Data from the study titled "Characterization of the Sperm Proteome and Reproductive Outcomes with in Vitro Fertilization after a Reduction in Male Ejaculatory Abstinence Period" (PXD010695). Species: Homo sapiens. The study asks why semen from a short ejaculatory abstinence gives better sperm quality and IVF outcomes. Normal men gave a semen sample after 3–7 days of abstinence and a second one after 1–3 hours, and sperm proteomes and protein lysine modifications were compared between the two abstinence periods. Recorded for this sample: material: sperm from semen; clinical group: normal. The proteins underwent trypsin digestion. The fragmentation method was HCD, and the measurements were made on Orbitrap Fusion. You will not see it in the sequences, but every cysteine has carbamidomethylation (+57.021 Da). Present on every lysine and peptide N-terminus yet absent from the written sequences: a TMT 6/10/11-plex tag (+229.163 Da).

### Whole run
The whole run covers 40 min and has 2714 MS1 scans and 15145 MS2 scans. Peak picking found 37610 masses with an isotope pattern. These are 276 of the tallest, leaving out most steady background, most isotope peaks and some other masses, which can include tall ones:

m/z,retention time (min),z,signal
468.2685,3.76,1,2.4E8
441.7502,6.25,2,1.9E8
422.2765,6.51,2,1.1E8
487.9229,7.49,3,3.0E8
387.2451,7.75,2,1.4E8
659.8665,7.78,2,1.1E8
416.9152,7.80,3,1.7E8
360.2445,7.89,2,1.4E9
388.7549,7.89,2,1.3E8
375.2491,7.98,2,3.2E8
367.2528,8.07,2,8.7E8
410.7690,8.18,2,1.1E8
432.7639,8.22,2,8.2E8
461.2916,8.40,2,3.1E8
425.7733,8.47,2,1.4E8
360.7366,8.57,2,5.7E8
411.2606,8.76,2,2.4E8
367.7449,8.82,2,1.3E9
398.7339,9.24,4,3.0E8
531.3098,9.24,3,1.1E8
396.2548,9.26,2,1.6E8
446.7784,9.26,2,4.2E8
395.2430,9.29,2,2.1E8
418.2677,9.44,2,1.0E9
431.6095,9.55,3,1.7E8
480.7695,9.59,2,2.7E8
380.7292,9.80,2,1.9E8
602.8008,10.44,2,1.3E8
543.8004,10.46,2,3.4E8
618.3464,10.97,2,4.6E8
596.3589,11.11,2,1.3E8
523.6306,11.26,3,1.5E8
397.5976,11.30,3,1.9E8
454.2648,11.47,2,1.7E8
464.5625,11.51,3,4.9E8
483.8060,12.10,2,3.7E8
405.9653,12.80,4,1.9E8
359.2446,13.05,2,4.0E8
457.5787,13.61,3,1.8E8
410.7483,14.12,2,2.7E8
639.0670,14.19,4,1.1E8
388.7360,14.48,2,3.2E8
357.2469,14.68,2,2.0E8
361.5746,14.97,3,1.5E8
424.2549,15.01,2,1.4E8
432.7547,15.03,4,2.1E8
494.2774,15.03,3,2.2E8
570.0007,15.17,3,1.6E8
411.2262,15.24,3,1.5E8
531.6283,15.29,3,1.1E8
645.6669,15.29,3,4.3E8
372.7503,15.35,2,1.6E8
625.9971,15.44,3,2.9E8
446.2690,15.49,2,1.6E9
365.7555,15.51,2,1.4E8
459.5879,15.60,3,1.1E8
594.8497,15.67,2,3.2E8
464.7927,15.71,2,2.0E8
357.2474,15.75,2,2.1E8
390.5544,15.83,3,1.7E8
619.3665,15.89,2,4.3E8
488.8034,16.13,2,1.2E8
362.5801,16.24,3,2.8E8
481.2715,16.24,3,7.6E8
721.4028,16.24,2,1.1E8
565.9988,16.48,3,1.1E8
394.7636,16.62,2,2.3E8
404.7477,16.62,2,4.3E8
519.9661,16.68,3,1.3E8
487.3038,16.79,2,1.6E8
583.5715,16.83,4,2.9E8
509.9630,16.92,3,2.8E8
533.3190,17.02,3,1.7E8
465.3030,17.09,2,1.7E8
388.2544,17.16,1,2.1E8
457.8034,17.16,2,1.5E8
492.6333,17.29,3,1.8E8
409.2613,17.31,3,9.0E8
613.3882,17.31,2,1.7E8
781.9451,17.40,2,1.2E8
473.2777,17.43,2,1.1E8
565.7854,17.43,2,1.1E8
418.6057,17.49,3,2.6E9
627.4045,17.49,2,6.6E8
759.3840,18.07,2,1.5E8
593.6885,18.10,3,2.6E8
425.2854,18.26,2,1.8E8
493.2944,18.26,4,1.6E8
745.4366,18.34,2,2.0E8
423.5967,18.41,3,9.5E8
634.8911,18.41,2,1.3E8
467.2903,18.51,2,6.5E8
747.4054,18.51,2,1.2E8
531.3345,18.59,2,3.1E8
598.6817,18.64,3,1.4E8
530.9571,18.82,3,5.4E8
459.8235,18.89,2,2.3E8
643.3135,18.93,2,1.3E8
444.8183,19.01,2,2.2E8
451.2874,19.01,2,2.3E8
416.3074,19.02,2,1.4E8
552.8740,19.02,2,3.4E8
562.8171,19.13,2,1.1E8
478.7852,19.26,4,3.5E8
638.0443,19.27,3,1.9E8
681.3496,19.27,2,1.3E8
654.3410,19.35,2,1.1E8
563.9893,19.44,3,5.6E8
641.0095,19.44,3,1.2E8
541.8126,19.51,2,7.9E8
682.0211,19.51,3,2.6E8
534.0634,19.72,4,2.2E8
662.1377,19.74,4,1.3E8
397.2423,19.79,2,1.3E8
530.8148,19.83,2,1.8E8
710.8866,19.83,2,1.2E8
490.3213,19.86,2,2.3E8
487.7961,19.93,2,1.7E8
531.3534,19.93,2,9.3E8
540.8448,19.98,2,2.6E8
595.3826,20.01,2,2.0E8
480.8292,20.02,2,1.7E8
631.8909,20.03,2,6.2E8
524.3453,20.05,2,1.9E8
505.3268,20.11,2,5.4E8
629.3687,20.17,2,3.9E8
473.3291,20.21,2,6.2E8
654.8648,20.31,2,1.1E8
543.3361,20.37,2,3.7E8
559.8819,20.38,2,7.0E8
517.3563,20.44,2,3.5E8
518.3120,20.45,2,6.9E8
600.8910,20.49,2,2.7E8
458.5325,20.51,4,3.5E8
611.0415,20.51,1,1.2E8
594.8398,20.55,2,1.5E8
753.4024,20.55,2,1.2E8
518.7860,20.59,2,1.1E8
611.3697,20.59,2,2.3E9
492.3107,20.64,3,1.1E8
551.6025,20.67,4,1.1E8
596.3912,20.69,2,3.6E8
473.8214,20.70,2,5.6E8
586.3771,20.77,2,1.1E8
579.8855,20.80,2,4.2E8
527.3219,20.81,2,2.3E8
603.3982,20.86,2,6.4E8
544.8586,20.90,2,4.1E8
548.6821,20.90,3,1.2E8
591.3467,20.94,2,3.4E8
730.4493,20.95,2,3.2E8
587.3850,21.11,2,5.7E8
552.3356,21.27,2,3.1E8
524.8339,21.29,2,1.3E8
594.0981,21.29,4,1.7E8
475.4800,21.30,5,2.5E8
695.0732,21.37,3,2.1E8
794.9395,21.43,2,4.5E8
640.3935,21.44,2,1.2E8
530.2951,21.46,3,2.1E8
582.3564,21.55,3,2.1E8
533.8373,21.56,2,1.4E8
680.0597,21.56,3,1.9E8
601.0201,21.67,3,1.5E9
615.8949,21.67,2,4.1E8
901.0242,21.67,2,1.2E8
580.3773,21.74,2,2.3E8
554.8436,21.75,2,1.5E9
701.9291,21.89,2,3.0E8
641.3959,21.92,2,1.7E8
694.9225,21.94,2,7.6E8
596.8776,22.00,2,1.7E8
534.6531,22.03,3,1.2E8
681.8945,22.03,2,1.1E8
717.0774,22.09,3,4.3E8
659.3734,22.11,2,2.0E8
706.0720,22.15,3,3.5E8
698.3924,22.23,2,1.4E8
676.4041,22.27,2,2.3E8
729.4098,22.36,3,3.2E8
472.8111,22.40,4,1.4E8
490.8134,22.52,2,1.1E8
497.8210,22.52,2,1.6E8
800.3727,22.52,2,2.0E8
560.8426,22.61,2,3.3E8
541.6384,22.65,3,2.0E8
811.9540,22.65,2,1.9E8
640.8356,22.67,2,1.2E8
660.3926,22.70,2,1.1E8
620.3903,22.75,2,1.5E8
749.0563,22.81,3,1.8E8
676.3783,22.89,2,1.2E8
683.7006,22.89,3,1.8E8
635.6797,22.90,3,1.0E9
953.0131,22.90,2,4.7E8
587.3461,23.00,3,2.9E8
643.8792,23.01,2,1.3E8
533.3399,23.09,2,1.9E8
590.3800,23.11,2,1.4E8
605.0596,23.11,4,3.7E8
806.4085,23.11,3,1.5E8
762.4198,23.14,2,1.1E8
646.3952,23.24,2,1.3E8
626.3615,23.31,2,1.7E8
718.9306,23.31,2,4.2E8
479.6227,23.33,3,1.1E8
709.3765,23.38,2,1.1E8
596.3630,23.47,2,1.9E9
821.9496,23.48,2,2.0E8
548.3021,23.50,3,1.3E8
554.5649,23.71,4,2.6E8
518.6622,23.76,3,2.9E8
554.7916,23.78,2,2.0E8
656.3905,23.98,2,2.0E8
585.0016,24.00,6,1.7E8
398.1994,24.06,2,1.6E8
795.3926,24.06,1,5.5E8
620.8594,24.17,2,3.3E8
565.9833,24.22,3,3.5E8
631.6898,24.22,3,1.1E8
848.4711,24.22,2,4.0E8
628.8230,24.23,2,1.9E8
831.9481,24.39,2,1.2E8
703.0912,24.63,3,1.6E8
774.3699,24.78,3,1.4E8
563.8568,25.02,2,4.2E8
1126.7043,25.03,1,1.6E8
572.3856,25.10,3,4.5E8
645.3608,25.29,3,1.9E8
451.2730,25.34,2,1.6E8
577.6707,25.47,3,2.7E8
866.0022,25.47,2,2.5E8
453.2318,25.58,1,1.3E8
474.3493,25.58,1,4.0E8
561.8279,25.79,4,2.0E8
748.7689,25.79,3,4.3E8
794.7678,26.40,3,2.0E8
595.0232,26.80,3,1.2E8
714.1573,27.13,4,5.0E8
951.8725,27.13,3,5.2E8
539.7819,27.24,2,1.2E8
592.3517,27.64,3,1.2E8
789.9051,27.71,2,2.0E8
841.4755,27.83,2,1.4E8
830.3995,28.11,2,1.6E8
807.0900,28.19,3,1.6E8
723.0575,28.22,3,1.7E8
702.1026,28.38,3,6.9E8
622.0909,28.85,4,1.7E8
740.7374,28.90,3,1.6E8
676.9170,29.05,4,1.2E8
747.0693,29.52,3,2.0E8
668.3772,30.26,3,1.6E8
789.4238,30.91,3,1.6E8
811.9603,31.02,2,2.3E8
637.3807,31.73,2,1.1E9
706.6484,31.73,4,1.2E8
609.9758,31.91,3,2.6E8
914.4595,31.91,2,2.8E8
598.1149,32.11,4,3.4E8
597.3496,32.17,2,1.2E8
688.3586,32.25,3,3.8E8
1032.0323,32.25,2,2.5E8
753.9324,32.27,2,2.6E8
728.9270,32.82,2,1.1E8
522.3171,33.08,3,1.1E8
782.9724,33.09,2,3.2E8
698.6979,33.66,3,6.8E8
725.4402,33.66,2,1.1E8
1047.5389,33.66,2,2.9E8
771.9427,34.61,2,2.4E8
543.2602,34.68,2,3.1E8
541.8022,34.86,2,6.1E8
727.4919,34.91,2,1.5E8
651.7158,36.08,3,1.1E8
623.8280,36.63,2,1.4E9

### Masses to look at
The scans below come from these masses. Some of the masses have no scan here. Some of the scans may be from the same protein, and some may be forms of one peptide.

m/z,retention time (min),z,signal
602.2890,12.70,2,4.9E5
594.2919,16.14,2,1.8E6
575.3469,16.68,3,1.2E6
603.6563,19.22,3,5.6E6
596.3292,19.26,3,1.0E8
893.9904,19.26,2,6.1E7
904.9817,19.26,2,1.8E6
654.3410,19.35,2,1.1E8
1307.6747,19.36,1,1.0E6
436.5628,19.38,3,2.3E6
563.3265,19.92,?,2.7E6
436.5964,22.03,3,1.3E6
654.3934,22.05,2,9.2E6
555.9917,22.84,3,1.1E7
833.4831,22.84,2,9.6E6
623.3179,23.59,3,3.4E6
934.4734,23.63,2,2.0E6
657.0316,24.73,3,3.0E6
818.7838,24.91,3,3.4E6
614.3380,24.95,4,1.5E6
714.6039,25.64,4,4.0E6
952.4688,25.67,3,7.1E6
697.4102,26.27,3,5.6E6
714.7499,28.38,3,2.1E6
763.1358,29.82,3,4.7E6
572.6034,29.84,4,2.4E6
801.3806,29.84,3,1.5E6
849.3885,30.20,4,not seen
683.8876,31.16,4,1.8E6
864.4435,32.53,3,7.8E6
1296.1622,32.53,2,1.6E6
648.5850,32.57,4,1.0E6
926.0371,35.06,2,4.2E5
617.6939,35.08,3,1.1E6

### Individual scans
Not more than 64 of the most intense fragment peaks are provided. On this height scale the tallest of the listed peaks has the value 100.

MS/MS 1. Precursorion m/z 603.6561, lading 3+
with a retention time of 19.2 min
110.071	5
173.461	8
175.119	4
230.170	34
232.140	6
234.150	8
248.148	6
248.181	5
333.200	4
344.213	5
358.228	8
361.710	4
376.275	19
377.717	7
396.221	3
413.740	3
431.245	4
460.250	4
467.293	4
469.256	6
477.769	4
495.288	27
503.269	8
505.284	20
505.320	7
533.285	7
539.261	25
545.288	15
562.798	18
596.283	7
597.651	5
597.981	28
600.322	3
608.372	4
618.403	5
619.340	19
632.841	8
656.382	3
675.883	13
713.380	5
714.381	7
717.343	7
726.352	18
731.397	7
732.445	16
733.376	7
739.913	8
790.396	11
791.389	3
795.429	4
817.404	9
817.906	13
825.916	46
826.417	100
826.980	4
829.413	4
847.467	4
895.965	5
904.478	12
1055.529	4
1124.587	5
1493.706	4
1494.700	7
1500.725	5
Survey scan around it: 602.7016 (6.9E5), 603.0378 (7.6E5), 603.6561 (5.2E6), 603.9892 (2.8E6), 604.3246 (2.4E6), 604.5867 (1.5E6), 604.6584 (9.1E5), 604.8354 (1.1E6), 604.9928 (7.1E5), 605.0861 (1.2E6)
Annotation: 376.275 [y(1)], 505.320 [y(2)], 618.403 [y(3)], 732.445 [y(4)], 632.841 [y(9)²⁺], 733.376 [y(11)²⁺], 344.213 [b(1)], 431.245 [b(2)], 545.288 [b(3)], 713.380 [b(5)], 597.651 [prec-H2O³⁺], 597.981 [prec-NH3³⁺], 230.170 [cleaved tag]
Interpretation: NSNPALNDNLEK + a sodium ion in place of a proton (+21.982 Da) (site open) (90%)
Source protein: Chloride intracellular channel protein 1 (CLIC1, O00299)

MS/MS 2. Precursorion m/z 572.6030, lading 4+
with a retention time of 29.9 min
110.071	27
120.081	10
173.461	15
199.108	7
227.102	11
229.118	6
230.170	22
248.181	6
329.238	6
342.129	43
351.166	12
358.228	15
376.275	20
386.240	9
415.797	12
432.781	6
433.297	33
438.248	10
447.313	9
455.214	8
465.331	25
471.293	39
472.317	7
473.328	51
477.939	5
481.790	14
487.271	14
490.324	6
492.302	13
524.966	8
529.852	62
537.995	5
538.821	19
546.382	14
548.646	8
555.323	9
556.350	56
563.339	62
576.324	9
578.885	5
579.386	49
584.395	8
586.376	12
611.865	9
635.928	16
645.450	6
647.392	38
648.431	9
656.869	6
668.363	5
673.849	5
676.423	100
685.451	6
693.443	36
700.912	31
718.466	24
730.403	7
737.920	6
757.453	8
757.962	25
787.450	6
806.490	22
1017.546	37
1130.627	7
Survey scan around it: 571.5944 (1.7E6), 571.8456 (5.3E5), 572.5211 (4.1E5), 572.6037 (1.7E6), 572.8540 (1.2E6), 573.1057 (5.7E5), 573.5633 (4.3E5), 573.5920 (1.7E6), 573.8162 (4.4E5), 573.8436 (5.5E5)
Annotation: 376.275 [y(1)], 473.328 [y(2)], 415.797 [y(3)²⁺], 465.331 [y(4)²⁺], 529.852 [y(5)²⁺], 579.386 [y(6)²⁺], 635.928 [y(7)²⁺], 693.443 [y(8)²⁺], 757.962 [y(9)²⁺], 806.490 [y(10)²⁺], 537.995 [y(10)³⁺], 329.238 [b(1)], 492.302 [b(2)], 563.339 [b(3)], 676.423 [b(4)], 1017.546 [b(7)], 1130.627 [b(8)], 648.431 [a(4)], 199.108 [internal PE-CO], 227.102 [internal PE], 229.118 [internal DL], 342.129 [internal PED], 455.214 [internal LPED], 586.376 [internal EVK], 230.170 [cleaved tag]
Interpretation: VYALPEDLVEVKPK (99%)
Source protein: Plastin-3 (PLS3, P13797)

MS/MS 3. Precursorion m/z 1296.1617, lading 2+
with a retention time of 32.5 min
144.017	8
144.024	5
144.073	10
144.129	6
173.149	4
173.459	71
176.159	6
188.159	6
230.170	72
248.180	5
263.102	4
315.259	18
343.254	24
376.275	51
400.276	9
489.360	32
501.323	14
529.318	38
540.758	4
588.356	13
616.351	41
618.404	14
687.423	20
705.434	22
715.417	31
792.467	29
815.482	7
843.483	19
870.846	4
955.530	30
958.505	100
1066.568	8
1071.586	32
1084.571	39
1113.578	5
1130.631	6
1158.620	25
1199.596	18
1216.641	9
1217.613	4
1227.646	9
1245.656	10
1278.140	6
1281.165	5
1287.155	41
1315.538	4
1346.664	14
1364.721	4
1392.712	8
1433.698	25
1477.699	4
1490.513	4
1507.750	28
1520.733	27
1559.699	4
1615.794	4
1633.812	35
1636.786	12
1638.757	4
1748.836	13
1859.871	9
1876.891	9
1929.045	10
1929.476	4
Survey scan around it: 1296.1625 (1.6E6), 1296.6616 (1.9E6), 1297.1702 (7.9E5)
Annotation: 376.275 [y(1)], 489.360 [y(2)], 618.404 [y(3)], 705.434 [y(4)], 792.467 [y(5)], 955.530 [y(6)], 1084.571 [y(7)], 1199.596 [y(8)], 1346.664 [y(9)], 1433.698 [y(10)], 1520.733 [y(11)], 1633.812 [y(12)], 1748.836 [y(13)], 1876.891 [y(14)], 343.254 [b(1)], 400.276 [b(2)], 529.318 [b(3)], 616.351 [b(4)], 715.417 [b(5)], 843.483 [b(6)], 958.505 [b(7)], 1071.586 [b(8)], 1158.620 [b(9)], 1245.656 [b(10)], 1392.712 [b(11)], 1507.750 [b(12)], 1636.786 [b(13)], 687.423 [y(4)-H2O], 1066.568 [y(7)-H2O], 1615.794 [y(12)-H2O], 1859.871 [y(14)-NH3], 1227.646 [b(10)-H2O], 315.259 [a(1)], 501.323 [a(3)], 588.356 [a(4)], 815.482 [a(6)], 1130.631 [a(9)], 1364.721 [a(11)], 1287.155 [prec-H2O²⁺], 263.102 [internal FD], 230.170 [cleaved tag]
Interpretation: LGESVQDLSSFDEYSSELK (99%)
Source protein: V-type proton ATPase subunit H (ATP6V1H, Q9UI12)

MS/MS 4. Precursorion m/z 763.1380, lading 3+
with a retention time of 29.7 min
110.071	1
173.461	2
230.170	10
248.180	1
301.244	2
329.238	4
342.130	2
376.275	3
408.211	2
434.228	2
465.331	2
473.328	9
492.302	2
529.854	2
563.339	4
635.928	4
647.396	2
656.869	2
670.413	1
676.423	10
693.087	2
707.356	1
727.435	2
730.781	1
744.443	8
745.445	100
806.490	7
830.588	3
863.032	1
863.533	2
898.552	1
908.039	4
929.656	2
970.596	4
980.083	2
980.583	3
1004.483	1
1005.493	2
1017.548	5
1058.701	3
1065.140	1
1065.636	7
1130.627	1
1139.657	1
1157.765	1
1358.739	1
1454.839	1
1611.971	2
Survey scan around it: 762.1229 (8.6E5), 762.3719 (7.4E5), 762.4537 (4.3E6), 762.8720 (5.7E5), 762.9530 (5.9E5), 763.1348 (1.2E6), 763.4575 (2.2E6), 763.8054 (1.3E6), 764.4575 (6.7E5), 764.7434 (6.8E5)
The same neutral mass as scan 2, in a different charge state and at about the same time. Recurring here: scan 2's b(7), b(8), y(1), y(2), y(4)²⁺, y(5)²⁺, y(7)²⁺ and y(10)²⁺.
Annotation: 376.275 [y(1)], 473.328 [y(2)], 830.588 [y(3)], 929.656 [y(4)], 465.331 [y(4)²⁺], 1058.701 [y(5)], 529.854 [y(5)²⁺], 1157.765 [y(6)], 635.928 [y(7)²⁺], 1611.971 [y(10)], 806.490 [y(10)²⁺], 863.032 [y(11)²⁺], 898.552 [y(12)²⁺], 980.083 [y(13)²⁺], 329.238 [b(1)], 492.302 [b(2)], 563.339 [b(3)], 676.423 [b(4)], 1017.548 [b(7)], 1130.627 [b(8)], 1358.739 [b(10)], 908.039 [b(12)²⁺], 301.244 [a(1)], 342.130 [internal PED], 230.170 [cleaved tag], 863.533 [y(11)²⁺ M+1], 980.583 [y(13)²⁺ M+1]
Interpretation: VYALPEDLVEVKPK (99%)
Source protein: Plastin-3 (PLS3, P13797)

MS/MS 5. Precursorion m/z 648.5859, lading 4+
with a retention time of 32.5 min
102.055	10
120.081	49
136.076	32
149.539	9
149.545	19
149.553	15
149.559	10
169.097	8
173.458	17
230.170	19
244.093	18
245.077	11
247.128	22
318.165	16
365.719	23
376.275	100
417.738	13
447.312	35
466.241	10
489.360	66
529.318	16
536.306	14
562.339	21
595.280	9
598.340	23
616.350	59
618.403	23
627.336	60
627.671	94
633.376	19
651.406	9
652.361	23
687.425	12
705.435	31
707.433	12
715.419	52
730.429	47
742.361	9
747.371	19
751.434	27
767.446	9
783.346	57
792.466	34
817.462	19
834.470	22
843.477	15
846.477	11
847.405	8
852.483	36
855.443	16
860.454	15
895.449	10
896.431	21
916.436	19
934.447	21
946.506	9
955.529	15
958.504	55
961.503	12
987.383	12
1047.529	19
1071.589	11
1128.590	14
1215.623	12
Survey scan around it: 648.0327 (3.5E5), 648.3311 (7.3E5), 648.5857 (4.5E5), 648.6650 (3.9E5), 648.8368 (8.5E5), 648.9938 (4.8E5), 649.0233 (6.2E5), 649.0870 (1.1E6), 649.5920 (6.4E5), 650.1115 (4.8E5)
Same neutral mass as scan 3, at another charge and at about the same time. Shared peaks include scan 3's b(7), b(8), y(1), y(2), y(3), y(4), y(5) and y(6).
Annotation: 376.275 [y(1)], 489.360 [y(2)], 618.403 [y(3)], 705.435 [y(4)], 792.466 [y(5)], 955.529 [y(6)], 529.318 [b(3)], 616.350 [b(4)], 715.419 [b(5)], 843.477 [b(6)], 958.504 [b(7)], 1071.589 [b(8)], 687.425 [y(4)-H2O], 598.340 [b(4)-H2O], 102.055 [imm. E], 120.081 [imm. F], 136.076 [imm. Y], 230.170 [cleaved tag]
Interpretation: LGESVQDLSSFDEYSSELK (99%)
Source protein: V-type proton ATPase subunit H (ATP6V1H, Q9UI12)
Likely interfering peptide: WTSQDSLLGMEFSGR [z=3] - 466.241 [y(4)], 595.280 [y(5)], 783.346 [y(7)], 896.431 [y(8)], 934.447 [b(6)], 1047.529 [b(7)]

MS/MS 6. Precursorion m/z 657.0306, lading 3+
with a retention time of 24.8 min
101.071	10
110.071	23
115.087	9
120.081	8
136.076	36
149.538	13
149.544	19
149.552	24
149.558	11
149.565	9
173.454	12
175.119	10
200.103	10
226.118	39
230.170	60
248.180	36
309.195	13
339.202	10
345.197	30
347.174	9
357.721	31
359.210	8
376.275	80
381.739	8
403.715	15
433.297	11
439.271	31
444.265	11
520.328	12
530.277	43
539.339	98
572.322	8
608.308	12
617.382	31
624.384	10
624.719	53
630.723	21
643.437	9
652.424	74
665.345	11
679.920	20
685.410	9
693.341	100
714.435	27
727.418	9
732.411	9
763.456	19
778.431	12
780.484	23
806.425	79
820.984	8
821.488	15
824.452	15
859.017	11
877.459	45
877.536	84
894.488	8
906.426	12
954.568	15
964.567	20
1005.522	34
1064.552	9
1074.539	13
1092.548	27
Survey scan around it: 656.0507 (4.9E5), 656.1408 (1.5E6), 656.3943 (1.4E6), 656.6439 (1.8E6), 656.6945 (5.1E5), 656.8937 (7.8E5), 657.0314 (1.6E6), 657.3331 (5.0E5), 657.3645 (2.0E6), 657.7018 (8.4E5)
Annotation: 376.275 [y(1)], 539.339 [y(2)], 652.424 [y(3)], 780.484 [y(4)], 877.536 [y(5)], 439.271 [y(5)²⁺], 964.567 [y(6)], 345.197 [b(1)], 530.277 [b(3)], 693.341 [b(4)], 806.425 [b(5)], 877.459 [b(6)], 1005.522 [b(7)], 1092.548 [b(8)], 763.456 [y(4)-NH3], 1074.539 [b(8)-H2O], 665.345 [a(4)], 778.431 [a(5)], 1064.552 [a(8)], 200.103 [internal AQ], 226.118 [internal PQ], 339.202 [internal PQL], 101.071 [imm. Q], 136.076 [imm. Y], 230.170 [cleaved tag]
Interpretation: N[+0.9840]NAYLAQSPQLYK (95%)
Source protein: Aspartate--tRNA ligase, cytoplasmic (DARS1, P14868)

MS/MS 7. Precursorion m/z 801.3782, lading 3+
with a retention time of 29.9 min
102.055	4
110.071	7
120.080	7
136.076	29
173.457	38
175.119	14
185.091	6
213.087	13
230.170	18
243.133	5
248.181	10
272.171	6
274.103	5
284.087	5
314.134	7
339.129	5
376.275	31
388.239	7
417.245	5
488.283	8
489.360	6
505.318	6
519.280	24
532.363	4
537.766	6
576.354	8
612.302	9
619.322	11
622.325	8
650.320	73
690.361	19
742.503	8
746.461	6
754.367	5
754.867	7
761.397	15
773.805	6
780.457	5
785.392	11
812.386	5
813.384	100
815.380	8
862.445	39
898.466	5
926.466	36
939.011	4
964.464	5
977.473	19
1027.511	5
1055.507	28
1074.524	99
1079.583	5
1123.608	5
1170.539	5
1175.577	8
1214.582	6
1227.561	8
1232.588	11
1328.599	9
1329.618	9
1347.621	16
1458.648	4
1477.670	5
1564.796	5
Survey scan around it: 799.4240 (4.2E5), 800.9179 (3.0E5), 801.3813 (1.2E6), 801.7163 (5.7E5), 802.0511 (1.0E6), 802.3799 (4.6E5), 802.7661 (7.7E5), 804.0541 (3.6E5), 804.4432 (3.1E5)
Annotation: 175.119 [y(1)], 417.245 [y(3)], 488.283 [y(4)], 619.322 [y(5)], 690.361 [y(6)], 761.397 [y(7)], 862.445 [y(8)], 977.473 [y(9)], 1074.524 [y(10)], 537.766 [y(10)²⁺], 1175.577 [y(11)], 1232.588 [y(12)], 1347.621 [y(13)], 388.239 [b(2)], 519.280 [b(3)], 650.320 [b(4)], 813.384 [b(5)], 926.466 [b(6)], 1055.507 [b(7)], 1170.539 [b(8)], 1227.561 [b(9)], 1328.599 [b(10)], 1214.582 [y(12)-H2O], 1329.618 [y(13)-H2O], 1458.648 [y(14)-H2O], 622.325 [a(4)], 785.392 [a(5)], 1027.511 [a(7)], 185.091 [internal PD-CO], 213.087 [internal PD], 243.133 [internal LE], 274.103 [internal N[+0.9840]GT], 314.134 [internal TPD], 102.055 [imm. E], 136.076 [imm. Y], 230.170 [cleaved tag]
Interpretation: ASMMYLEN[+0.9840]GTPDTAAMALER (99%)
Source protein: Gamma-soluble NSF attachment protein (NAPG, Q99747)

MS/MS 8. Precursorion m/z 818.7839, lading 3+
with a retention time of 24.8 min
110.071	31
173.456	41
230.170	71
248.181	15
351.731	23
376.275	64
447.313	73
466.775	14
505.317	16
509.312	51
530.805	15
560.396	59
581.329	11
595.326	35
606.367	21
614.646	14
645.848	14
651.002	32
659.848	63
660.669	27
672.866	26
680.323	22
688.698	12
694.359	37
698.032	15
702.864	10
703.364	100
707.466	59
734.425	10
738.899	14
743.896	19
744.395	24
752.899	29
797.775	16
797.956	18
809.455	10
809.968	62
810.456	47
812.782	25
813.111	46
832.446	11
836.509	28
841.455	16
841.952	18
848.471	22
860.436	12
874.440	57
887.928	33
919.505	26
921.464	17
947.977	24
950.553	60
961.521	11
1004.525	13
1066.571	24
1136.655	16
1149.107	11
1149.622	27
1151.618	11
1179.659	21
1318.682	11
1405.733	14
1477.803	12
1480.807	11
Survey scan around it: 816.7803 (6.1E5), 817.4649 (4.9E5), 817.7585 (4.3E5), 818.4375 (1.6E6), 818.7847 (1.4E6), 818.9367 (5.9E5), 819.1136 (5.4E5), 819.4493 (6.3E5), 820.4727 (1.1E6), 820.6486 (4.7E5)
Annotation: 376.275 [y(1)], 447.313 [y(2)], 560.396 [y(3)], 707.466 [y(4)], 836.509 [y(5)], 950.553 [y(6)], 1136.655 [y(8)], 351.731 [b(2)²⁺], 466.775 [b(4)²⁺], 530.805 [b(5)²⁺], 595.326 [b(6)²⁺], 1318.682 [b(7)], 659.848 [b(7)²⁺], 1405.733 [b(8)], 703.364 [b(8)²⁺], 752.899 [b(9)²⁺], 874.440 [b(11)²⁺], 947.977 [b(12)²⁺], 1004.525 [b(13)²⁺], 694.359 [b(8)-H2O²⁺], 743.896 [b(9)-H2O²⁺], 812.782 [prec-H2O³⁺], 813.111 [prec-NH3³⁺], 230.170 [cleaved tag], 744.395 [b(9)-H2O²⁺ M+1]
Interpretation: KDTEQEESVNEFLAK (99%)
Source protein: cAMP-dependent protein kinase catalytic subunit gamma (PRKACG, P22612)
Likely interfering peptide: AIMKDPDDHTVCHLLFANQTEK [z=4] - 505.317 [y(2)], 606.367 [y(3)], 734.425 [y(4)], 848.471 [y(5)], 919.505 [y(6)], 1066.571 [y(7)], 1179.659 [y(8)]

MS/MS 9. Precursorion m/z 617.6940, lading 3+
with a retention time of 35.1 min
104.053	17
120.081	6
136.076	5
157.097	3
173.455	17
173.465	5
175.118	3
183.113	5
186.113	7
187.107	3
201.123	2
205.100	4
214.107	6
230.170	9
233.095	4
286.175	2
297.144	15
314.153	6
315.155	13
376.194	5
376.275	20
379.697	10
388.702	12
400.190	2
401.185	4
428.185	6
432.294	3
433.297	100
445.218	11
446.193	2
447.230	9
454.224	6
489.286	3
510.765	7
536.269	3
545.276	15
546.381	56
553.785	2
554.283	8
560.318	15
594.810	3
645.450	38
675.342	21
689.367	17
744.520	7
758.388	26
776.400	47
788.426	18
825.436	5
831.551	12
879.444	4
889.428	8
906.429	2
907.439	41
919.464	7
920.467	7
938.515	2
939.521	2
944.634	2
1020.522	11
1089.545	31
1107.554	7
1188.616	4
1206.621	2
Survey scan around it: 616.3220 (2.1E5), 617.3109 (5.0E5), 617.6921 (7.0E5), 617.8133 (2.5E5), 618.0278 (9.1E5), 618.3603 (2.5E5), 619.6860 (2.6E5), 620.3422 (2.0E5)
Annotation: 376.275 [y(1)], 433.297 [y(2)], 546.381 [y(3)], 645.450 [y(4)], 744.520 [y(5)], 831.551 [y(6)], 944.634 [y(7)], 489.286 [b(3)], 560.318 [b(4)], 689.367 [b(5)], 776.400 [b(6)], 907.439 [b(7)], 1020.522 [b(8)], 1107.554 [b(9)], 1206.621 [b(10)], 758.388 [b(6)-H2O], 889.428 [b(7)-H2O], 1089.545 [b(9)-H2O], 1188.616 [b(10)-H2O], 879.444 [a(7)], 183.113 [internal IS-H2O], 187.107 [internal SV], 201.123 [internal IS], 286.175 [internal SVV], 104.053 [imm. M], 230.170 [cleaved tag]
Interpretation: TSAAESMISVVLGK (99%)
Source protein: WD repeat-containing protein 19 (WDR19, Q8NEZ3)

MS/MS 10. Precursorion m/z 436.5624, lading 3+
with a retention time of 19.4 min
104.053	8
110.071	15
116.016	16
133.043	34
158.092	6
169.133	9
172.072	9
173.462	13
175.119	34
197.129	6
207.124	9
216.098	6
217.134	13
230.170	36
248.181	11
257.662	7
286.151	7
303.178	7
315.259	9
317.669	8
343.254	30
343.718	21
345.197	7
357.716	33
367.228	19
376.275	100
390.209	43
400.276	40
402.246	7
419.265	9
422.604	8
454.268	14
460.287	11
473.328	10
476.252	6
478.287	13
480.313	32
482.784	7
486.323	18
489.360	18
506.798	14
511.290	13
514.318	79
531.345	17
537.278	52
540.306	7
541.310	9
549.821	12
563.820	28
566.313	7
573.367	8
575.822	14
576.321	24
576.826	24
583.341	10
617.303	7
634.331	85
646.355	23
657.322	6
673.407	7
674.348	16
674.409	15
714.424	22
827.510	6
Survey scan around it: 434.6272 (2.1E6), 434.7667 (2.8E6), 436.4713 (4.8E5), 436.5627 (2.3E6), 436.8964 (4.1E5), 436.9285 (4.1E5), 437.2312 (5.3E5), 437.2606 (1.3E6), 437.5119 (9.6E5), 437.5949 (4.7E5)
Annotation: 175.119 [y(1)], 303.178 [y(2)], 390.209 [y(3)], 537.278 [y(4)], 634.331 [y(5)], 317.669 [y(5)²⁺], 343.254 [b(1)], 400.276 [b(2)], 514.318 [b(3)], 674.348 [b(4)], 158.092 [y(1)-NH3], 286.151 [y(2)-NH3], 617.303 [y(5)-NH3], 657.322 [b(4)-NH3], 315.259 [a(1)], 486.323 [a(3)], 646.355 [a(4)], 133.043 [imm. C(cam)], 230.170 [cleaved tag]
Interpretation: IGNCPFSQR (99%)
Source protein: Chloride intracellular channel protein 1 (CLIC1, O00299) (or a close relative)

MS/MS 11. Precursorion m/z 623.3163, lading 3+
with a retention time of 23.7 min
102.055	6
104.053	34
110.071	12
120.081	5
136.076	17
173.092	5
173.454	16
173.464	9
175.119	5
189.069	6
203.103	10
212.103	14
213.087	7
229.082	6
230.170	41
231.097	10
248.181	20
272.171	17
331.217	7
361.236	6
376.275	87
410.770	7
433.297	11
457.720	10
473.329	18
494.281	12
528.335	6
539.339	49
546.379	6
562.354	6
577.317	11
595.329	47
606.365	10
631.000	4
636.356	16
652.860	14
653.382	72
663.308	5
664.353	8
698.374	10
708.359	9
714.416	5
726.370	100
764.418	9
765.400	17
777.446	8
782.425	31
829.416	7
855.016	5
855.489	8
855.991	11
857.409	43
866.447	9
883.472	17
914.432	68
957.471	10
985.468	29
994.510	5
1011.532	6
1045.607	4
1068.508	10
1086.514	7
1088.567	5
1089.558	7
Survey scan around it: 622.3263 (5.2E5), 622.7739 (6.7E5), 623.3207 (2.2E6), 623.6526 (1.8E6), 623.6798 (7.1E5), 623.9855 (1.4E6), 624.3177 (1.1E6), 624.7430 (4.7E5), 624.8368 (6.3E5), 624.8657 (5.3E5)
Annotation: 376.275 [y(1)], 539.339 [y(2)], 653.382 [y(3)], 782.425 [y(4)], 883.472 [y(5)], 1011.532 [y(7)], 331.217 [b(1)], 494.281 [b(2)], 595.329 [b(3)], 726.370 [b(4)], 857.409 [b(5)], 914.432 [b(6)], 985.468 [b(7)], 1086.514 [b(8)], 636.356 [y(3)-NH3], 764.418 [y(4)-H2O], 765.400 [y(4)-NH3], 866.447 [y(5)-NH3], 994.510 [y(7)-NH3], 577.317 [b(3)-H2O], 708.359 [b(4)-H2O], 1068.508 [b(8)-H2O], 698.374 [a(4)], 829.416 [a(5)], 957.471 [a(7)], 173.092 [internal AT], 189.069 [internal MG], 203.103 [internal TE-CO], 213.087 [internal TE-H2O], 231.097 [internal TE], 102.055 [imm. E], 104.053 [imm. M], 136.076 [imm. Y], 230.170 [cleaved tag]
Interpretation: TYTMMGATENYK (99%)
Source protein: Kinesin-like protein KIF9 (KIF9, Q9HAQ2)

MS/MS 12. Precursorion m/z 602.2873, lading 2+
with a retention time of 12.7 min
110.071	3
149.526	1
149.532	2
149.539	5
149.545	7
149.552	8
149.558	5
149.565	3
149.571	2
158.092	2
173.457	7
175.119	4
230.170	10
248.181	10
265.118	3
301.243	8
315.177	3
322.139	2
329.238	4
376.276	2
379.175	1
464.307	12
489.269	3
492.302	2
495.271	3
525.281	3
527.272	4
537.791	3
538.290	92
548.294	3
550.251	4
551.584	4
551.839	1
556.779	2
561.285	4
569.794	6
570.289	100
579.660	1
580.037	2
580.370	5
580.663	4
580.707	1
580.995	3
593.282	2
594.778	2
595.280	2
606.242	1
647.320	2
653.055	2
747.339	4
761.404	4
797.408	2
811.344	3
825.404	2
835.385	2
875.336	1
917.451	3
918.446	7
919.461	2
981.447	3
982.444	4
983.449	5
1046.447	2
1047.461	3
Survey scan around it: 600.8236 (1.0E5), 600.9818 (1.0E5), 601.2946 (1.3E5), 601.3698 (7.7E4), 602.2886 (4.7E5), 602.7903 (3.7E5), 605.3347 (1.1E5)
Annotation: 175.119 [y(1)], 379.175 [y(3)], 875.336 [y(7)], 329.238 [b(1)], 492.302 [b(2)], 825.404 [b(5)], 158.092 [y(1)-NH3], 315.177 [y(3)-CH4SO], 811.344 [y(7)-CH4SO], 761.404 [b(5)-CH4SO], 301.243 [a(1)], 464.307 [a(2)], 797.408 [a(5)], 570.289 [prec-CH4SO²⁺], 593.282 [prec-H2O²⁺], 230.170 [cleaved tag]
Interpretation: VYM[+15.9949]GEM[+15.9949]GR (90%)
Source protein: NADPH--cytochrome P450 reductase (POR, P16435)

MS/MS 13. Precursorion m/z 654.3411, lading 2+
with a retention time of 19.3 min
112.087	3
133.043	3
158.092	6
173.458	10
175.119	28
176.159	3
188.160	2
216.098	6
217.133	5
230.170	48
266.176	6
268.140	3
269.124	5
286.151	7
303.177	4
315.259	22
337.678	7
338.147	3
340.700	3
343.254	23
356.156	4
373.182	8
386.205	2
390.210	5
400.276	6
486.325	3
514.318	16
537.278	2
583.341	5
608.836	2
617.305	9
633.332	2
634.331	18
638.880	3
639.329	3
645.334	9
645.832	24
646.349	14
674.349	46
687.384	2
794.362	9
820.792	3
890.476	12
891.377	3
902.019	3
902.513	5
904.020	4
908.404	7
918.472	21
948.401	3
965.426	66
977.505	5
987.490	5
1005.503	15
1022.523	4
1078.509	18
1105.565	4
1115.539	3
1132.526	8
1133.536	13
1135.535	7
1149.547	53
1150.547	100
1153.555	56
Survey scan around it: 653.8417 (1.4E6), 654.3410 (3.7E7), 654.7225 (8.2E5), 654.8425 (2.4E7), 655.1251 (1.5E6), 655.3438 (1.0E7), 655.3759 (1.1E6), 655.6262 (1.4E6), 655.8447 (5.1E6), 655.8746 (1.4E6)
Same neutral mass as scan 10, at another charge and at about the same time. Shared peaks include that scan's b(2), b(3), b(4), y(1), y(2), y(3), y(4) and y(5).
Annotation: 175.119 [y(1)], 303.177 [y(2)], 390.210 [y(3)], 537.278 [y(4)], 634.331 [y(5)], 794.362 [y(6)], 908.404 [y(7)], 965.426 [y(8)], 343.254 [b(1)], 400.276 [b(2)], 514.318 [b(3)], 674.349 [b(4)], 918.472 [b(6)], 1005.503 [b(7)], 158.092 [y(1)-NH3], 286.151 [y(2)-NH3], 373.182 [y(3)-NH3], 617.305 [y(5)-NH3], 891.377 [y(7)-NH3], 948.401 [y(8)-NH3], 987.490 [b(7)-H2O], 315.259 [a(1)], 486.325 [a(3)], 890.476 [a(6)], 977.505 [a(7)], 645.334 [prec-H2O²⁺], 645.832 [prec-NH3²⁺], 216.098 [internal SQ], 112.087 [imm. R-NH3], 133.043 [imm. C(cam)], 230.170 [cleaved tag]
Interpretation: IGNCPFSQR (99%)
Source protein: Chloride intracellular channel protein 1 (CLIC1, O00299) (or a close relative)

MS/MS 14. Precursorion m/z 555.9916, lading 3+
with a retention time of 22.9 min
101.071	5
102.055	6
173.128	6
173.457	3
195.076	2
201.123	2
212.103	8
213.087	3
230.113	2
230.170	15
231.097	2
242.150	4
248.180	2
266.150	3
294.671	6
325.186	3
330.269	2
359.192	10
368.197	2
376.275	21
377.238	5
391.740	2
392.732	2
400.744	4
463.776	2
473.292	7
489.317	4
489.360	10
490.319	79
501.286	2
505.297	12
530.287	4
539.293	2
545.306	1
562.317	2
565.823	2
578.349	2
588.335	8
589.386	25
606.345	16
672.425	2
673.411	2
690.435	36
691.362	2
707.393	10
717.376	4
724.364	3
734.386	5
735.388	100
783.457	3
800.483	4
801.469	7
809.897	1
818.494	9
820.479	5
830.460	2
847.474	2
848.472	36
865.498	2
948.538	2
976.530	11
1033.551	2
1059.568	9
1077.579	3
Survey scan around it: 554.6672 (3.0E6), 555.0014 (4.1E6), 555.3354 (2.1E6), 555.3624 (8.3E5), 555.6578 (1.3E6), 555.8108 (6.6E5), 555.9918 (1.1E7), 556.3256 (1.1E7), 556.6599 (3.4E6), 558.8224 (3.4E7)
Annotation: 376.275 [y(1)], 490.319 [y(2)], 589.386 [y(3)], 690.435 [y(4)], 818.494 [y(5)], 377.238 [b(1)], 505.297 [b(2)], 606.345 [b(3)], 735.388 [b(4)], 848.472 [b(5)], 976.530 [b(6)], 1077.579 [b(7)], 473.292 [y(2)-NH3], 672.425 [y(4)-H2O], 673.411 [y(4)-NH3], 800.483 [y(5)-H2O], 801.469 [y(5)-NH3], 400.744 [y(5)-H2O²⁺], 588.335 [b(3)-H2O], 717.376 [b(4)-H2O], 830.460 [b(5)-H2O], 1059.568 [b(7)-H2O], 578.349 [a(3)], 707.393 [a(4)], 820.479 [a(5)], 948.538 [a(6)], 173.128 [internal TV-CO], 201.123 [internal TV], 212.103 [internal QT-H2O], 213.087 [internal TE-H2O], 230.113 [internal QT], 231.097 [internal TE], 242.150 [internal IQ], 101.071 [imm. Q], 102.055 [imm. E], 230.170 [cleaved tag]
Interpretation: FQTEIQTVNK (99%)
Source protein: Aspartate--tRNA ligase, cytoplasmic (DARS1, P14868)

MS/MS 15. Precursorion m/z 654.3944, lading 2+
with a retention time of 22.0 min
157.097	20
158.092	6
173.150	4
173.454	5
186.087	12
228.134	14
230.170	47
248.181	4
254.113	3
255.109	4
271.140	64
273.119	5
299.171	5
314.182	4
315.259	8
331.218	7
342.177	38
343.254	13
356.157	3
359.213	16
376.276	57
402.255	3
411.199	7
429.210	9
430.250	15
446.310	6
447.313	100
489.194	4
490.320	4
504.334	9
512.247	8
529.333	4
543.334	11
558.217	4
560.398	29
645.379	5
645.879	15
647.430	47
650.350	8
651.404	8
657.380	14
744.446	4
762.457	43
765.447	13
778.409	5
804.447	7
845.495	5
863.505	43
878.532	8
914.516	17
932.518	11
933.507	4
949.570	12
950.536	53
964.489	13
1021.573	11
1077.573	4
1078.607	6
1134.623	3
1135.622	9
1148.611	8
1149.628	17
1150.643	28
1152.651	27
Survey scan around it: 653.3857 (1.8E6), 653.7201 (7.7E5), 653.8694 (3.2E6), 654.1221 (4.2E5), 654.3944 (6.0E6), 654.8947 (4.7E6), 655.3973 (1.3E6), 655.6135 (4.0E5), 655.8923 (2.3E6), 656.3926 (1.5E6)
Annotation: 376.276 [y(1)], 504.334 [y(2)], 651.404 [y(3)], 765.447 [y(4)], 878.532 [y(5)], 949.570 [y(6)], 359.213 [b(1)], 430.250 [b(2)], 543.334 [b(3)], 657.380 [b(4)], 804.447 [b(5)], 331.218 [a(1)], 402.255 [a(2)], 645.379 [prec-H2O²⁺], 645.879 [prec-NH3²⁺], 299.171 [internal ALN], 230.170 [cleaved tag]
Interpretation: EALNFQK (90%)
Source protein: Kinesin-like protein KIF9 (KIF9, Q9HAQ2)

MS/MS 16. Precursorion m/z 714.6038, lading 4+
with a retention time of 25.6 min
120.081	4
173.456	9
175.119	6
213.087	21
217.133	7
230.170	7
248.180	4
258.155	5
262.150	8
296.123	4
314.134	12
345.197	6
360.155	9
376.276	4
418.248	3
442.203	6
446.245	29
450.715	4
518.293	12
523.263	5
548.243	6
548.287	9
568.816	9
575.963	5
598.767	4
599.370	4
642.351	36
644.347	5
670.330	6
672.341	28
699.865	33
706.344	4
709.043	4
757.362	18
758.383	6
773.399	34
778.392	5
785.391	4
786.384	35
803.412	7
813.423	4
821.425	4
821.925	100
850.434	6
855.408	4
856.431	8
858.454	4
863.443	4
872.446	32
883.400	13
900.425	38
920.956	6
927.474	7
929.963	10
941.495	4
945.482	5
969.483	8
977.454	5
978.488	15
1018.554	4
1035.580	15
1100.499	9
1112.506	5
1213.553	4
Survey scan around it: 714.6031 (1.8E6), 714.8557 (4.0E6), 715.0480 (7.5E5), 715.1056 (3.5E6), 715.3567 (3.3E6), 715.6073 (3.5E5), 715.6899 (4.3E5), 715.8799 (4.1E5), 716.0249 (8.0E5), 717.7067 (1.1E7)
Annotation: 175.119 [y(1)], 1035.580 [y(6)], 518.293 [y(6)²⁺], 568.816 [y(7)²⁺], 642.351 [y(8)²⁺], 699.865 [y(9)²⁺], 773.399 [y(10)²⁺], 821.925 [y(11)²⁺], 548.287 [y(11)³⁺], 872.446 [y(12)²⁺], 929.963 [y(13)²⁺], 978.488 [y(14)²⁺], 345.197 [b(1)], 446.245 [b(2)], 672.341 [b(4)], 786.384 [b(5)], 900.425 [b(6)], 1112.506 [b(8)], 1213.553 [b(9)], 1018.554 [y(6)-NH3], 863.443 [y(12)-H2O²⁺], 920.956 [y(13)-H2O²⁺], 969.483 [y(14)-H2O²⁺], 883.400 [b(6)-NH3], 418.248 [a(2)], 644.347 [a(4)], 213.087 [internal PD], 296.123 [internal PDT-H2O], 314.134 [internal PDT], 360.155 [internal PFD], 120.081 [imm. F], 230.170 [cleaved tag]
Interpretation: DTPENNPDTPFDFTPENYKR (99%)
Source protein: NADH dehydrogenase [ubiquinone] flavoprotein 2, mitochondrial (NDUFV2, P19404)

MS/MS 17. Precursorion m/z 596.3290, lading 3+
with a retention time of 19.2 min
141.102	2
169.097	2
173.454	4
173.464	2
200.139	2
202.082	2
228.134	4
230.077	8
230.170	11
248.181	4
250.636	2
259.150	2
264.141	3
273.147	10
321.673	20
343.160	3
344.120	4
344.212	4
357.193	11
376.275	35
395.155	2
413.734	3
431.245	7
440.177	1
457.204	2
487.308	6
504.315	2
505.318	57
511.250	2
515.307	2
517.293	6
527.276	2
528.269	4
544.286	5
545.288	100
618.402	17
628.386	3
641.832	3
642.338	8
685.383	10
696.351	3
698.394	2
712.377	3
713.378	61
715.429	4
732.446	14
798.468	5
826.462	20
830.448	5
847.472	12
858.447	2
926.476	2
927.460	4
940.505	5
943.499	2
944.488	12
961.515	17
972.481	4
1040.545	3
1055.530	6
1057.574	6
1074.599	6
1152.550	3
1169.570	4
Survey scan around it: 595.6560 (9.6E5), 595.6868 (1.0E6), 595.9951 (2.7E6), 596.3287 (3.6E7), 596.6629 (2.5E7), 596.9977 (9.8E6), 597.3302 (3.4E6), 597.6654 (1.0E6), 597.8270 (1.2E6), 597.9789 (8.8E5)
Compared with scan 1, the neutral mass is about 21.98 Da lighter. Recurring here: that scan's b(1), b(2), b(3), b(5), y(1), y(2), y(3) and y(4).
Annotation: 376.275 [y(1)], 505.318 [y(2)], 618.402 [y(3)], 732.446 [y(4)], 847.472 [y(5)], 961.515 [y(6)], 1074.599 [y(7)], 344.212 [b(1)], 431.245 [b(2)], 545.288 [b(3)], 642.338 [b(4)], 713.378 [b(5)], 826.462 [b(6)], 940.505 [b(7)], 1055.530 [b(8)], 1169.570 [b(9)], 487.308 [y(2)-H2O], 830.448 [y(5)-NH3], 943.499 [y(6)-H2O], 944.488 [y(6)-NH3], 1057.574 [y(7)-NH3], 527.276 [b(3)-H2O], 696.351 [b(5)-NH3], 1152.550 [b(9)-NH3], 517.293 [a(3)], 685.383 [a(5)], 798.468 [a(6)], 141.102 [internal PA-CO], 169.097 [internal PA], 200.139 [internal LN-CO], 202.082 [internal SN], 228.134 [internal LN], 230.077 [internal ND], 343.160 [internal LND], 344.120 [internal NDN], 457.204 [internal LNDN], 511.250 [internal PALND], 230.170 [cleaved tag]
Interpretation: NSNPALNDNLEK (99%)
Source protein: Chloride intracellular channel protein 1 (CLIC1, O00299)

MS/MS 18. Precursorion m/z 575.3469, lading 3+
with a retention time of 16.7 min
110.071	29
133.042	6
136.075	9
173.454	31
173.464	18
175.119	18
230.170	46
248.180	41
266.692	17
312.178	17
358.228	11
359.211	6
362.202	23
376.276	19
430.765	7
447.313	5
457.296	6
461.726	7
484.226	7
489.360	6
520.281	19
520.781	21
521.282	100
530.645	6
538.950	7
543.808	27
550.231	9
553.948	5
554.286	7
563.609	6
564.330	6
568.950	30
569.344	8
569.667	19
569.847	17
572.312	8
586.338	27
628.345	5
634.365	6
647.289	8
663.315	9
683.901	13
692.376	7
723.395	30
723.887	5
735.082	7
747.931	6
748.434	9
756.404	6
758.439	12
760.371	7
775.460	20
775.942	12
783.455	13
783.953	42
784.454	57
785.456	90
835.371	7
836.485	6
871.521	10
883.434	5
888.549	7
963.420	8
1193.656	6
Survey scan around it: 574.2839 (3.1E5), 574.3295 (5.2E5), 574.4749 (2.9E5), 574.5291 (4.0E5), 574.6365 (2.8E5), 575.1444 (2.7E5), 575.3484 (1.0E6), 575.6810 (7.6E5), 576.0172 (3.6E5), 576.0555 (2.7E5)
Annotation: 175.119 [y(1)], 266.692 [y(2)²⁺], 775.460 [y(4)], 888.549 [y(5)], 569.847 [y(7)²⁺], 634.365 [y(8)²⁺], 683.901 [y(9)²⁺], 358.228 [b(1)], 457.296 [b(2)], 586.338 [b(3)], 723.395 [b(4)], 362.202 [b(4)²⁺], 836.485 [b(5)], 758.439 [y(4)-NH3], 871.521 [y(5)-NH3], 569.344 [prec-H2O³⁺], 569.667 [prec-NH3³⁺], 110.071 [imm. H], 230.170 [cleaved tag]
Interpretation: QVEHILNEKR (99%)
Source protein: cAMP-dependent protein kinase catalytic subunit gamma (PRKACG, P22612)

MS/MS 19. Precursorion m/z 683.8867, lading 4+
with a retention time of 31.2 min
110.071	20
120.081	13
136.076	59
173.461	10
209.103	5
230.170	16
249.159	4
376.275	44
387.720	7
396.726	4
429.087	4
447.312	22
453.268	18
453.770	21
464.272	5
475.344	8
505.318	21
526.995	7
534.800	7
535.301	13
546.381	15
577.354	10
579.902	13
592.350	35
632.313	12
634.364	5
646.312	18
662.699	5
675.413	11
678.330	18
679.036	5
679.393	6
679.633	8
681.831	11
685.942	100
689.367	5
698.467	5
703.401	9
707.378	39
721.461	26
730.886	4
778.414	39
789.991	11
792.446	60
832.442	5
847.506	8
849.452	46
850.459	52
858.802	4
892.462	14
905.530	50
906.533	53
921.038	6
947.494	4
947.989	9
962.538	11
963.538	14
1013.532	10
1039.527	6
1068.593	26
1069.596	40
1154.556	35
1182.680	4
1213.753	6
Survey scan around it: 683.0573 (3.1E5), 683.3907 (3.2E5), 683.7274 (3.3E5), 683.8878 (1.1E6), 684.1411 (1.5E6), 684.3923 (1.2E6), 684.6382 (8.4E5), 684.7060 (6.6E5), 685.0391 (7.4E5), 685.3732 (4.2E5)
Annotation: 376.275 [y(1)], 475.344 [y(2)], 579.902 [y(6)²⁺], 685.942 [y(8)²⁺], 721.461 [y(9)²⁺], 789.991 [y(10)²⁺], 526.995 [y(10)³⁺], 847.506 [y(11)²⁺], 921.038 [y(12)²⁺], 678.330 [b(4)], 892.462 [b(6)], 1039.527 [b(7)], 1154.556 [b(8)], 646.312 [b(9)²⁺], 681.831 [b(10)²⁺], 679.633 [prec-NH3⁴⁺], 110.071 [imm. H], 120.081 [imm. F], 230.170 [cleaved tag]
Interpretation: DAFDTLFDHAPDKLNVVK (99%)
Source protein: Alpha-parvin (PARVA, Q9NVD7)

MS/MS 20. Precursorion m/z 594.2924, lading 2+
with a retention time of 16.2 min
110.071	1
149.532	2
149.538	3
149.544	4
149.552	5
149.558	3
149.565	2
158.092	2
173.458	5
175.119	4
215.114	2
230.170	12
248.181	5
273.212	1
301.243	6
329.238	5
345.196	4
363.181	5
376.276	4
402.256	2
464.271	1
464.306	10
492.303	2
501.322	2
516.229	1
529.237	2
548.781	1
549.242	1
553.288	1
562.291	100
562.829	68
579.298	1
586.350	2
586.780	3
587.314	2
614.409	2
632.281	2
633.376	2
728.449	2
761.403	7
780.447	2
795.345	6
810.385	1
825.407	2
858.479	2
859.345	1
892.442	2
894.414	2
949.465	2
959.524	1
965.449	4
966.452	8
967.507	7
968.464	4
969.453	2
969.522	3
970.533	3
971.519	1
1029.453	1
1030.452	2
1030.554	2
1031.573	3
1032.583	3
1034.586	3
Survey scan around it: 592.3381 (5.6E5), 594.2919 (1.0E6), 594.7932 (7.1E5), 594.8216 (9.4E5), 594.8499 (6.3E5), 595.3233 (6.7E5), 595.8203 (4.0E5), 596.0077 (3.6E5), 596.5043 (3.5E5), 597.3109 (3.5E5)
Compared with scan 12, this peptide measures about 15.99 Da lighter. Recurring here: scan 12's b(1), b(2), b(5) and y(1). Shifted by that mass: scan 12's y(3) to 363.181, y(7) to 859.345.
Annotation: 175.119 [y(1)], 363.181 [y(3)], 549.242 [y(5)], 859.345 [y(7)], 329.238 [b(1)], 492.303 [b(2)], 825.407 [b(5)], 158.092 [y(1)-NH3], 215.114 [y(2)-NH3], 632.281 [y(6)-CH4SO], 795.345 [y(7)-CH4SO], 761.403 [b(5)-CH4SO], 892.442 [b(6)-CH4SO], 949.465 [b(7)-CH4SO], 301.243 [a(1)], 464.306 [a(2)], 562.291 [prec-CH4SO²⁺], 230.170 [cleaved tag]
Interpretation: VYM[+15.9949]GEMGR (90%)
Source protein: NADPH--cytochrome P450 reductase (POR, P16435)
Likely interfering peptide: TAVINAASGR [z=2] - 402.256 [b(2)], 501.322 [b(3)], 614.409 [b(4)], 728.449 [b(5)], 858.479 [y(9)]

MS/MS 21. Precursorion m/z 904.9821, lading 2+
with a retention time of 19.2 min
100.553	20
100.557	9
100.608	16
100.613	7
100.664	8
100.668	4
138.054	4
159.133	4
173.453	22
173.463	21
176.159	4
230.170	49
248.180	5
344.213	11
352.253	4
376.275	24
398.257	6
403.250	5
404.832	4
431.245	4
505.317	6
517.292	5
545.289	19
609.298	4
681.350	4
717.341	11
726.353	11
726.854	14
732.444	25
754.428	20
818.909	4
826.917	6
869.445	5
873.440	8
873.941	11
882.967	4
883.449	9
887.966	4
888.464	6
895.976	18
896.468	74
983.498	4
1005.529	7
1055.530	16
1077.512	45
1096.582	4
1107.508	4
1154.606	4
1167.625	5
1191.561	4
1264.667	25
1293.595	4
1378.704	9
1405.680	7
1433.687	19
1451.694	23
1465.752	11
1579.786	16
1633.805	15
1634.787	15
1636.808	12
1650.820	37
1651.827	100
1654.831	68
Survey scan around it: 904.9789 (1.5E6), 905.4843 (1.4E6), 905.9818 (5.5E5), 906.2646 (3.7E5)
Same neutral mass as scan 1, in a different charge state and at about the same time. Shared peaks include scan 1's b(1), b(2), b(3), y(1), y(2) and y(4).
Annotation: 376.275 [y(1)], 505.317 [y(2)], 732.444 [y(4)], 869.445 [y(5)], 983.498 [y(6)], 1096.582 [y(7)], 1167.625 [y(8)], 1264.667 [y(9)], 1378.704 [y(10)], 1465.752 [y(11)], 344.213 [b(1)], 431.245 [b(2)], 545.289 [b(3)], 1077.512 [b(8)], 1191.561 [b(9)], 1433.687 [b(11)], 681.350 [y(10)-NH3²⁺], 403.250 [a(2)], 517.292 [a(3)], 1405.680 [a(11)], 895.976 [prec-H2O²⁺], 896.468 [prec-NH3²⁺], 230.170 [cleaved tag]
Interpretation: NSNPALNDNLEK with a sodium ion in place of a proton (+21.982 Da); the site is not settled (90%)
Source protein: Chloride intracellular channel protein 1 (CLIC1, O00299)

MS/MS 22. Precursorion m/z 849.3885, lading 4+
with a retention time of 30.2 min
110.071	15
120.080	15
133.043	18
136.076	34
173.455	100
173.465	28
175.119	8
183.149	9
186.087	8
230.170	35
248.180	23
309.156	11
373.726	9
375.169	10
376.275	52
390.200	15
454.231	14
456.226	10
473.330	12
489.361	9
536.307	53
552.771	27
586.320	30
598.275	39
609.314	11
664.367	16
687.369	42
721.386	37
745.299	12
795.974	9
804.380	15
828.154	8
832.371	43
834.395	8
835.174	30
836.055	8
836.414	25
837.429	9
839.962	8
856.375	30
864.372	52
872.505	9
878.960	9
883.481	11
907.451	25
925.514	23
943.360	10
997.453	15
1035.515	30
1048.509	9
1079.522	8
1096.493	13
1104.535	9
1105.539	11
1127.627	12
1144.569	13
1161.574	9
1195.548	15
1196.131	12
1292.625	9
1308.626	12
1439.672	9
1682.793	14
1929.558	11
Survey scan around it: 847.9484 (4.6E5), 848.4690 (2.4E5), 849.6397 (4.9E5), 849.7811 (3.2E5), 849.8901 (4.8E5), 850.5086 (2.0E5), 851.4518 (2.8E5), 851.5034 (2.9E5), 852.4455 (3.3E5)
Annotation: 376.275 [y(1)], 536.307 [y(2)], 664.367 [y(3)], 721.386 [y(4)], 836.414 [y(5)], 1096.493 [y(7)], 856.375 [y(12)²⁺], 390.200 [b(1)], 586.320 [b(3)], 687.369 [b(4)], 907.451 [b(6)], 1035.515 [b(7)], 1195.548 [b(8)], 1308.626 [b(9)], 1682.793 [b(12)], 309.156 [internal NPP], 375.169 [internal M[+15.9949]LN], 456.226 [internal PPNF], 745.299 [internal PPNFCE], 120.080 [imm. F], 133.043 [imm. C(cam)], 136.076 [imm. Y], 230.170 [cleaved tag]
Interpretation: CPVTYGQCLM[+15.9949]LNPPNFCEMDGQCK at M+1 (75%); or CPVTYGQCLMLNPPNFCEM[+15.9949]DGQCK at M+1 (15%)
Source protein: Antileukoproteinase (SLPI, P03973)

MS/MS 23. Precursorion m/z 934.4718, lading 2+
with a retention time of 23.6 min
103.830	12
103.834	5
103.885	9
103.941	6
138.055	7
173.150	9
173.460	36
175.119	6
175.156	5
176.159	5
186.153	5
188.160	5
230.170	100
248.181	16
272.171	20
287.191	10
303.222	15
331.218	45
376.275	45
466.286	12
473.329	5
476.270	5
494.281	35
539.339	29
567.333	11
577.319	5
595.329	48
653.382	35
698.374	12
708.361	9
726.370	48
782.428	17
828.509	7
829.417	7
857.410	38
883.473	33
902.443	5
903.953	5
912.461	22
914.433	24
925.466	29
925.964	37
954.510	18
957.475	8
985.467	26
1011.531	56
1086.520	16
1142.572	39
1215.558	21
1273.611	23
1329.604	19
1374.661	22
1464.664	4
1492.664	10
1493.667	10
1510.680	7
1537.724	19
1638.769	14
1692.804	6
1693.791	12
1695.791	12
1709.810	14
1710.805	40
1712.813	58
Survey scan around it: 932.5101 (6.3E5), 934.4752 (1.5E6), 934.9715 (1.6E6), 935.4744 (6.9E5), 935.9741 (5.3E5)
The same neutral mass as scan 11, in a different charge state and at about the same time. Shared peaks include scan 11's b(7), b(8), y(1), y(2), y(3), y(4), y(5) and y(7).
Annotation: 376.275 [y(1)], 539.339 [y(2)], 653.382 [y(3)], 782.428 [y(4)], 883.473 [y(5)], 954.510 [y(6)], 1011.531 [y(7)], 1142.572 [y(8)], 1273.611 [y(9)], 1374.661 [y(10)], 1537.724 [y(11)], 331.218 [b(1)], 494.281 [b(2)], 595.329 [b(3)], 726.370 [b(4)], 857.410 [b(5)], 914.433 [b(6)], 985.467 [b(7)], 1086.520 [b(8)], 1215.558 [b(9)], 1329.604 [b(10)], 1492.664 [b(11)], 476.270 [b(2)-H2O], 577.319 [b(3)-H2O], 708.361 [b(4)-H2O], 303.222 [a(1)], 466.286 [a(2)], 567.333 [a(3)], 698.374 [a(4)], 829.417 [a(5)], 957.475 [a(7)], 1464.664 [a(11)], 925.466 [prec-H2O²⁺], 925.964 [prec-NH3²⁺], 230.170 [cleaved tag], 1493.667 [b(11) M+1]
Interpretation: TYTMMGATENYK (99%)
Source protein: Kinesin-like protein KIF9 (KIF9, Q9HAQ2)

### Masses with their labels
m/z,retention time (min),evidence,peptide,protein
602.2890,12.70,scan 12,VYM[+15.9949]GEM[+15.9949]GR,POR
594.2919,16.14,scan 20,VYM[+15.9949]GEMGR,POR
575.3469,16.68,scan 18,QVEHILNEKR,PRKACG
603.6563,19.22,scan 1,"NSNPALNDNLEK, carrying a sodium ion in place of a proton (+21.982 Da) at an undetermined site",CLIC1
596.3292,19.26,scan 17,NSNPALNDNLEK,CLIC1
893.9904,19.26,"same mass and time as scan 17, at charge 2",NSNPALNDNLEK,CLIC1
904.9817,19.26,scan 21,NSNPALNDNLEK with a sodium ion in place of a proton (+21.982 Da) (unlocalised),CLIC1
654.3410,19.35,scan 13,IGNCPFSQR,CLIC1 (or a close relative)
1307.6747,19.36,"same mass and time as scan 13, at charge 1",IGNCPFSQR,CLIC1 (or a close relative)
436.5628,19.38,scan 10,IGNCPFSQR,CLIC1 (or a close relative)
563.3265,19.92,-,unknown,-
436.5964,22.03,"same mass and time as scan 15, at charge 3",EALNFQK,KIF9
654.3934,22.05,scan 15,EALNFQK,KIF9
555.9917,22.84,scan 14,FQTEIQTVNK,DARS1
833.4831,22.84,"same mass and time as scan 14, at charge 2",FQTEIQTVNK,DARS1
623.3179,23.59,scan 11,TYTMMGATENYK,KIF9
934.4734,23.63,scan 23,TYTMMGATENYK,KIF9
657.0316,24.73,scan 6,N[+0.9840]NAYLAQSPQLYK,DARS1
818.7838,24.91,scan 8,KDTEQEESVNEFLAK,PRKACG
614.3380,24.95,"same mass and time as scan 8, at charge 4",KDTEQEESVNEFLAK,PRKACG
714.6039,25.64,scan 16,DTPENNPDTPFDFTPENYKR,NDUFV2
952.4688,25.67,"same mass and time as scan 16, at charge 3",DTPENNPDTPFDFTPENYKR,NDUFV2
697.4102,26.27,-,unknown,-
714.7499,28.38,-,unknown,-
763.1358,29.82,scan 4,VYALPEDLVEVKPK,PLS3
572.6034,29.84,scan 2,VYALPEDLVEVKPK,PLS3
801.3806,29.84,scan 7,ASMMYLEN[+0.9840]GTPDTAAMALER,NAPG
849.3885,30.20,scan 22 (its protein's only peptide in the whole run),CPVTYGQCLM[+15.9949]LNPPNFCEMDGQCK at M+1 (site uncertain),SLPI (rests on one peptide)
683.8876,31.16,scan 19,DAFDTLFDHAPDKLNVVK,PARVA
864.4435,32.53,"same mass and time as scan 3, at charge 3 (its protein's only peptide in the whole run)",LGESVQDLSSFDEYSSELK,ATP6V1H (rests on one peptide)
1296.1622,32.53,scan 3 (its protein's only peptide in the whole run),LGESVQDLSSFDEYSSELK,ATP6V1H (rests on one peptide)
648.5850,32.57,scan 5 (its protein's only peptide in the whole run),LGESVQDLSSFDEYSSELK,ATP6V1H (rests on one peptide)
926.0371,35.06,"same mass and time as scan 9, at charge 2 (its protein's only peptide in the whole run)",TSAAESMISVVLGK,WDR19 (rests on one peptide)
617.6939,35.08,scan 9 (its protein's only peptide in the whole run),TSAAESMISVVLGK,WDR19 (rests on one peptide)

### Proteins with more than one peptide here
- Scans 1, 10, 13, 17 and 21: 2 peptides of Chloride intracellular channel protein 1 (CLIC1, O00299). These scans cover residues 21-29 and 120-131 of its 241 residues. 1 of the peptides could also come from a close relative.
- Scans 6 and 14: 2 peptides of Aspartate--tRNA ligase, cytoplasmic (DARS1, P14868). These scans cover residues 242-254 and 321-330 of its 501 residues.
- Scans 8 and 18: 2 peptides of cAMP-dependent protein kinase catalytic subunit gamma (PRKACG, P22612). These scans cover residues 8-22 and 85-94 of its 351 residues.
- Scans 11, 15 and 23: 2 peptides of Kinesin-like protein KIF9 (KIF9, Q9HAQ2). These scans cover residues 100-111 and 629-635 of its 790 residues.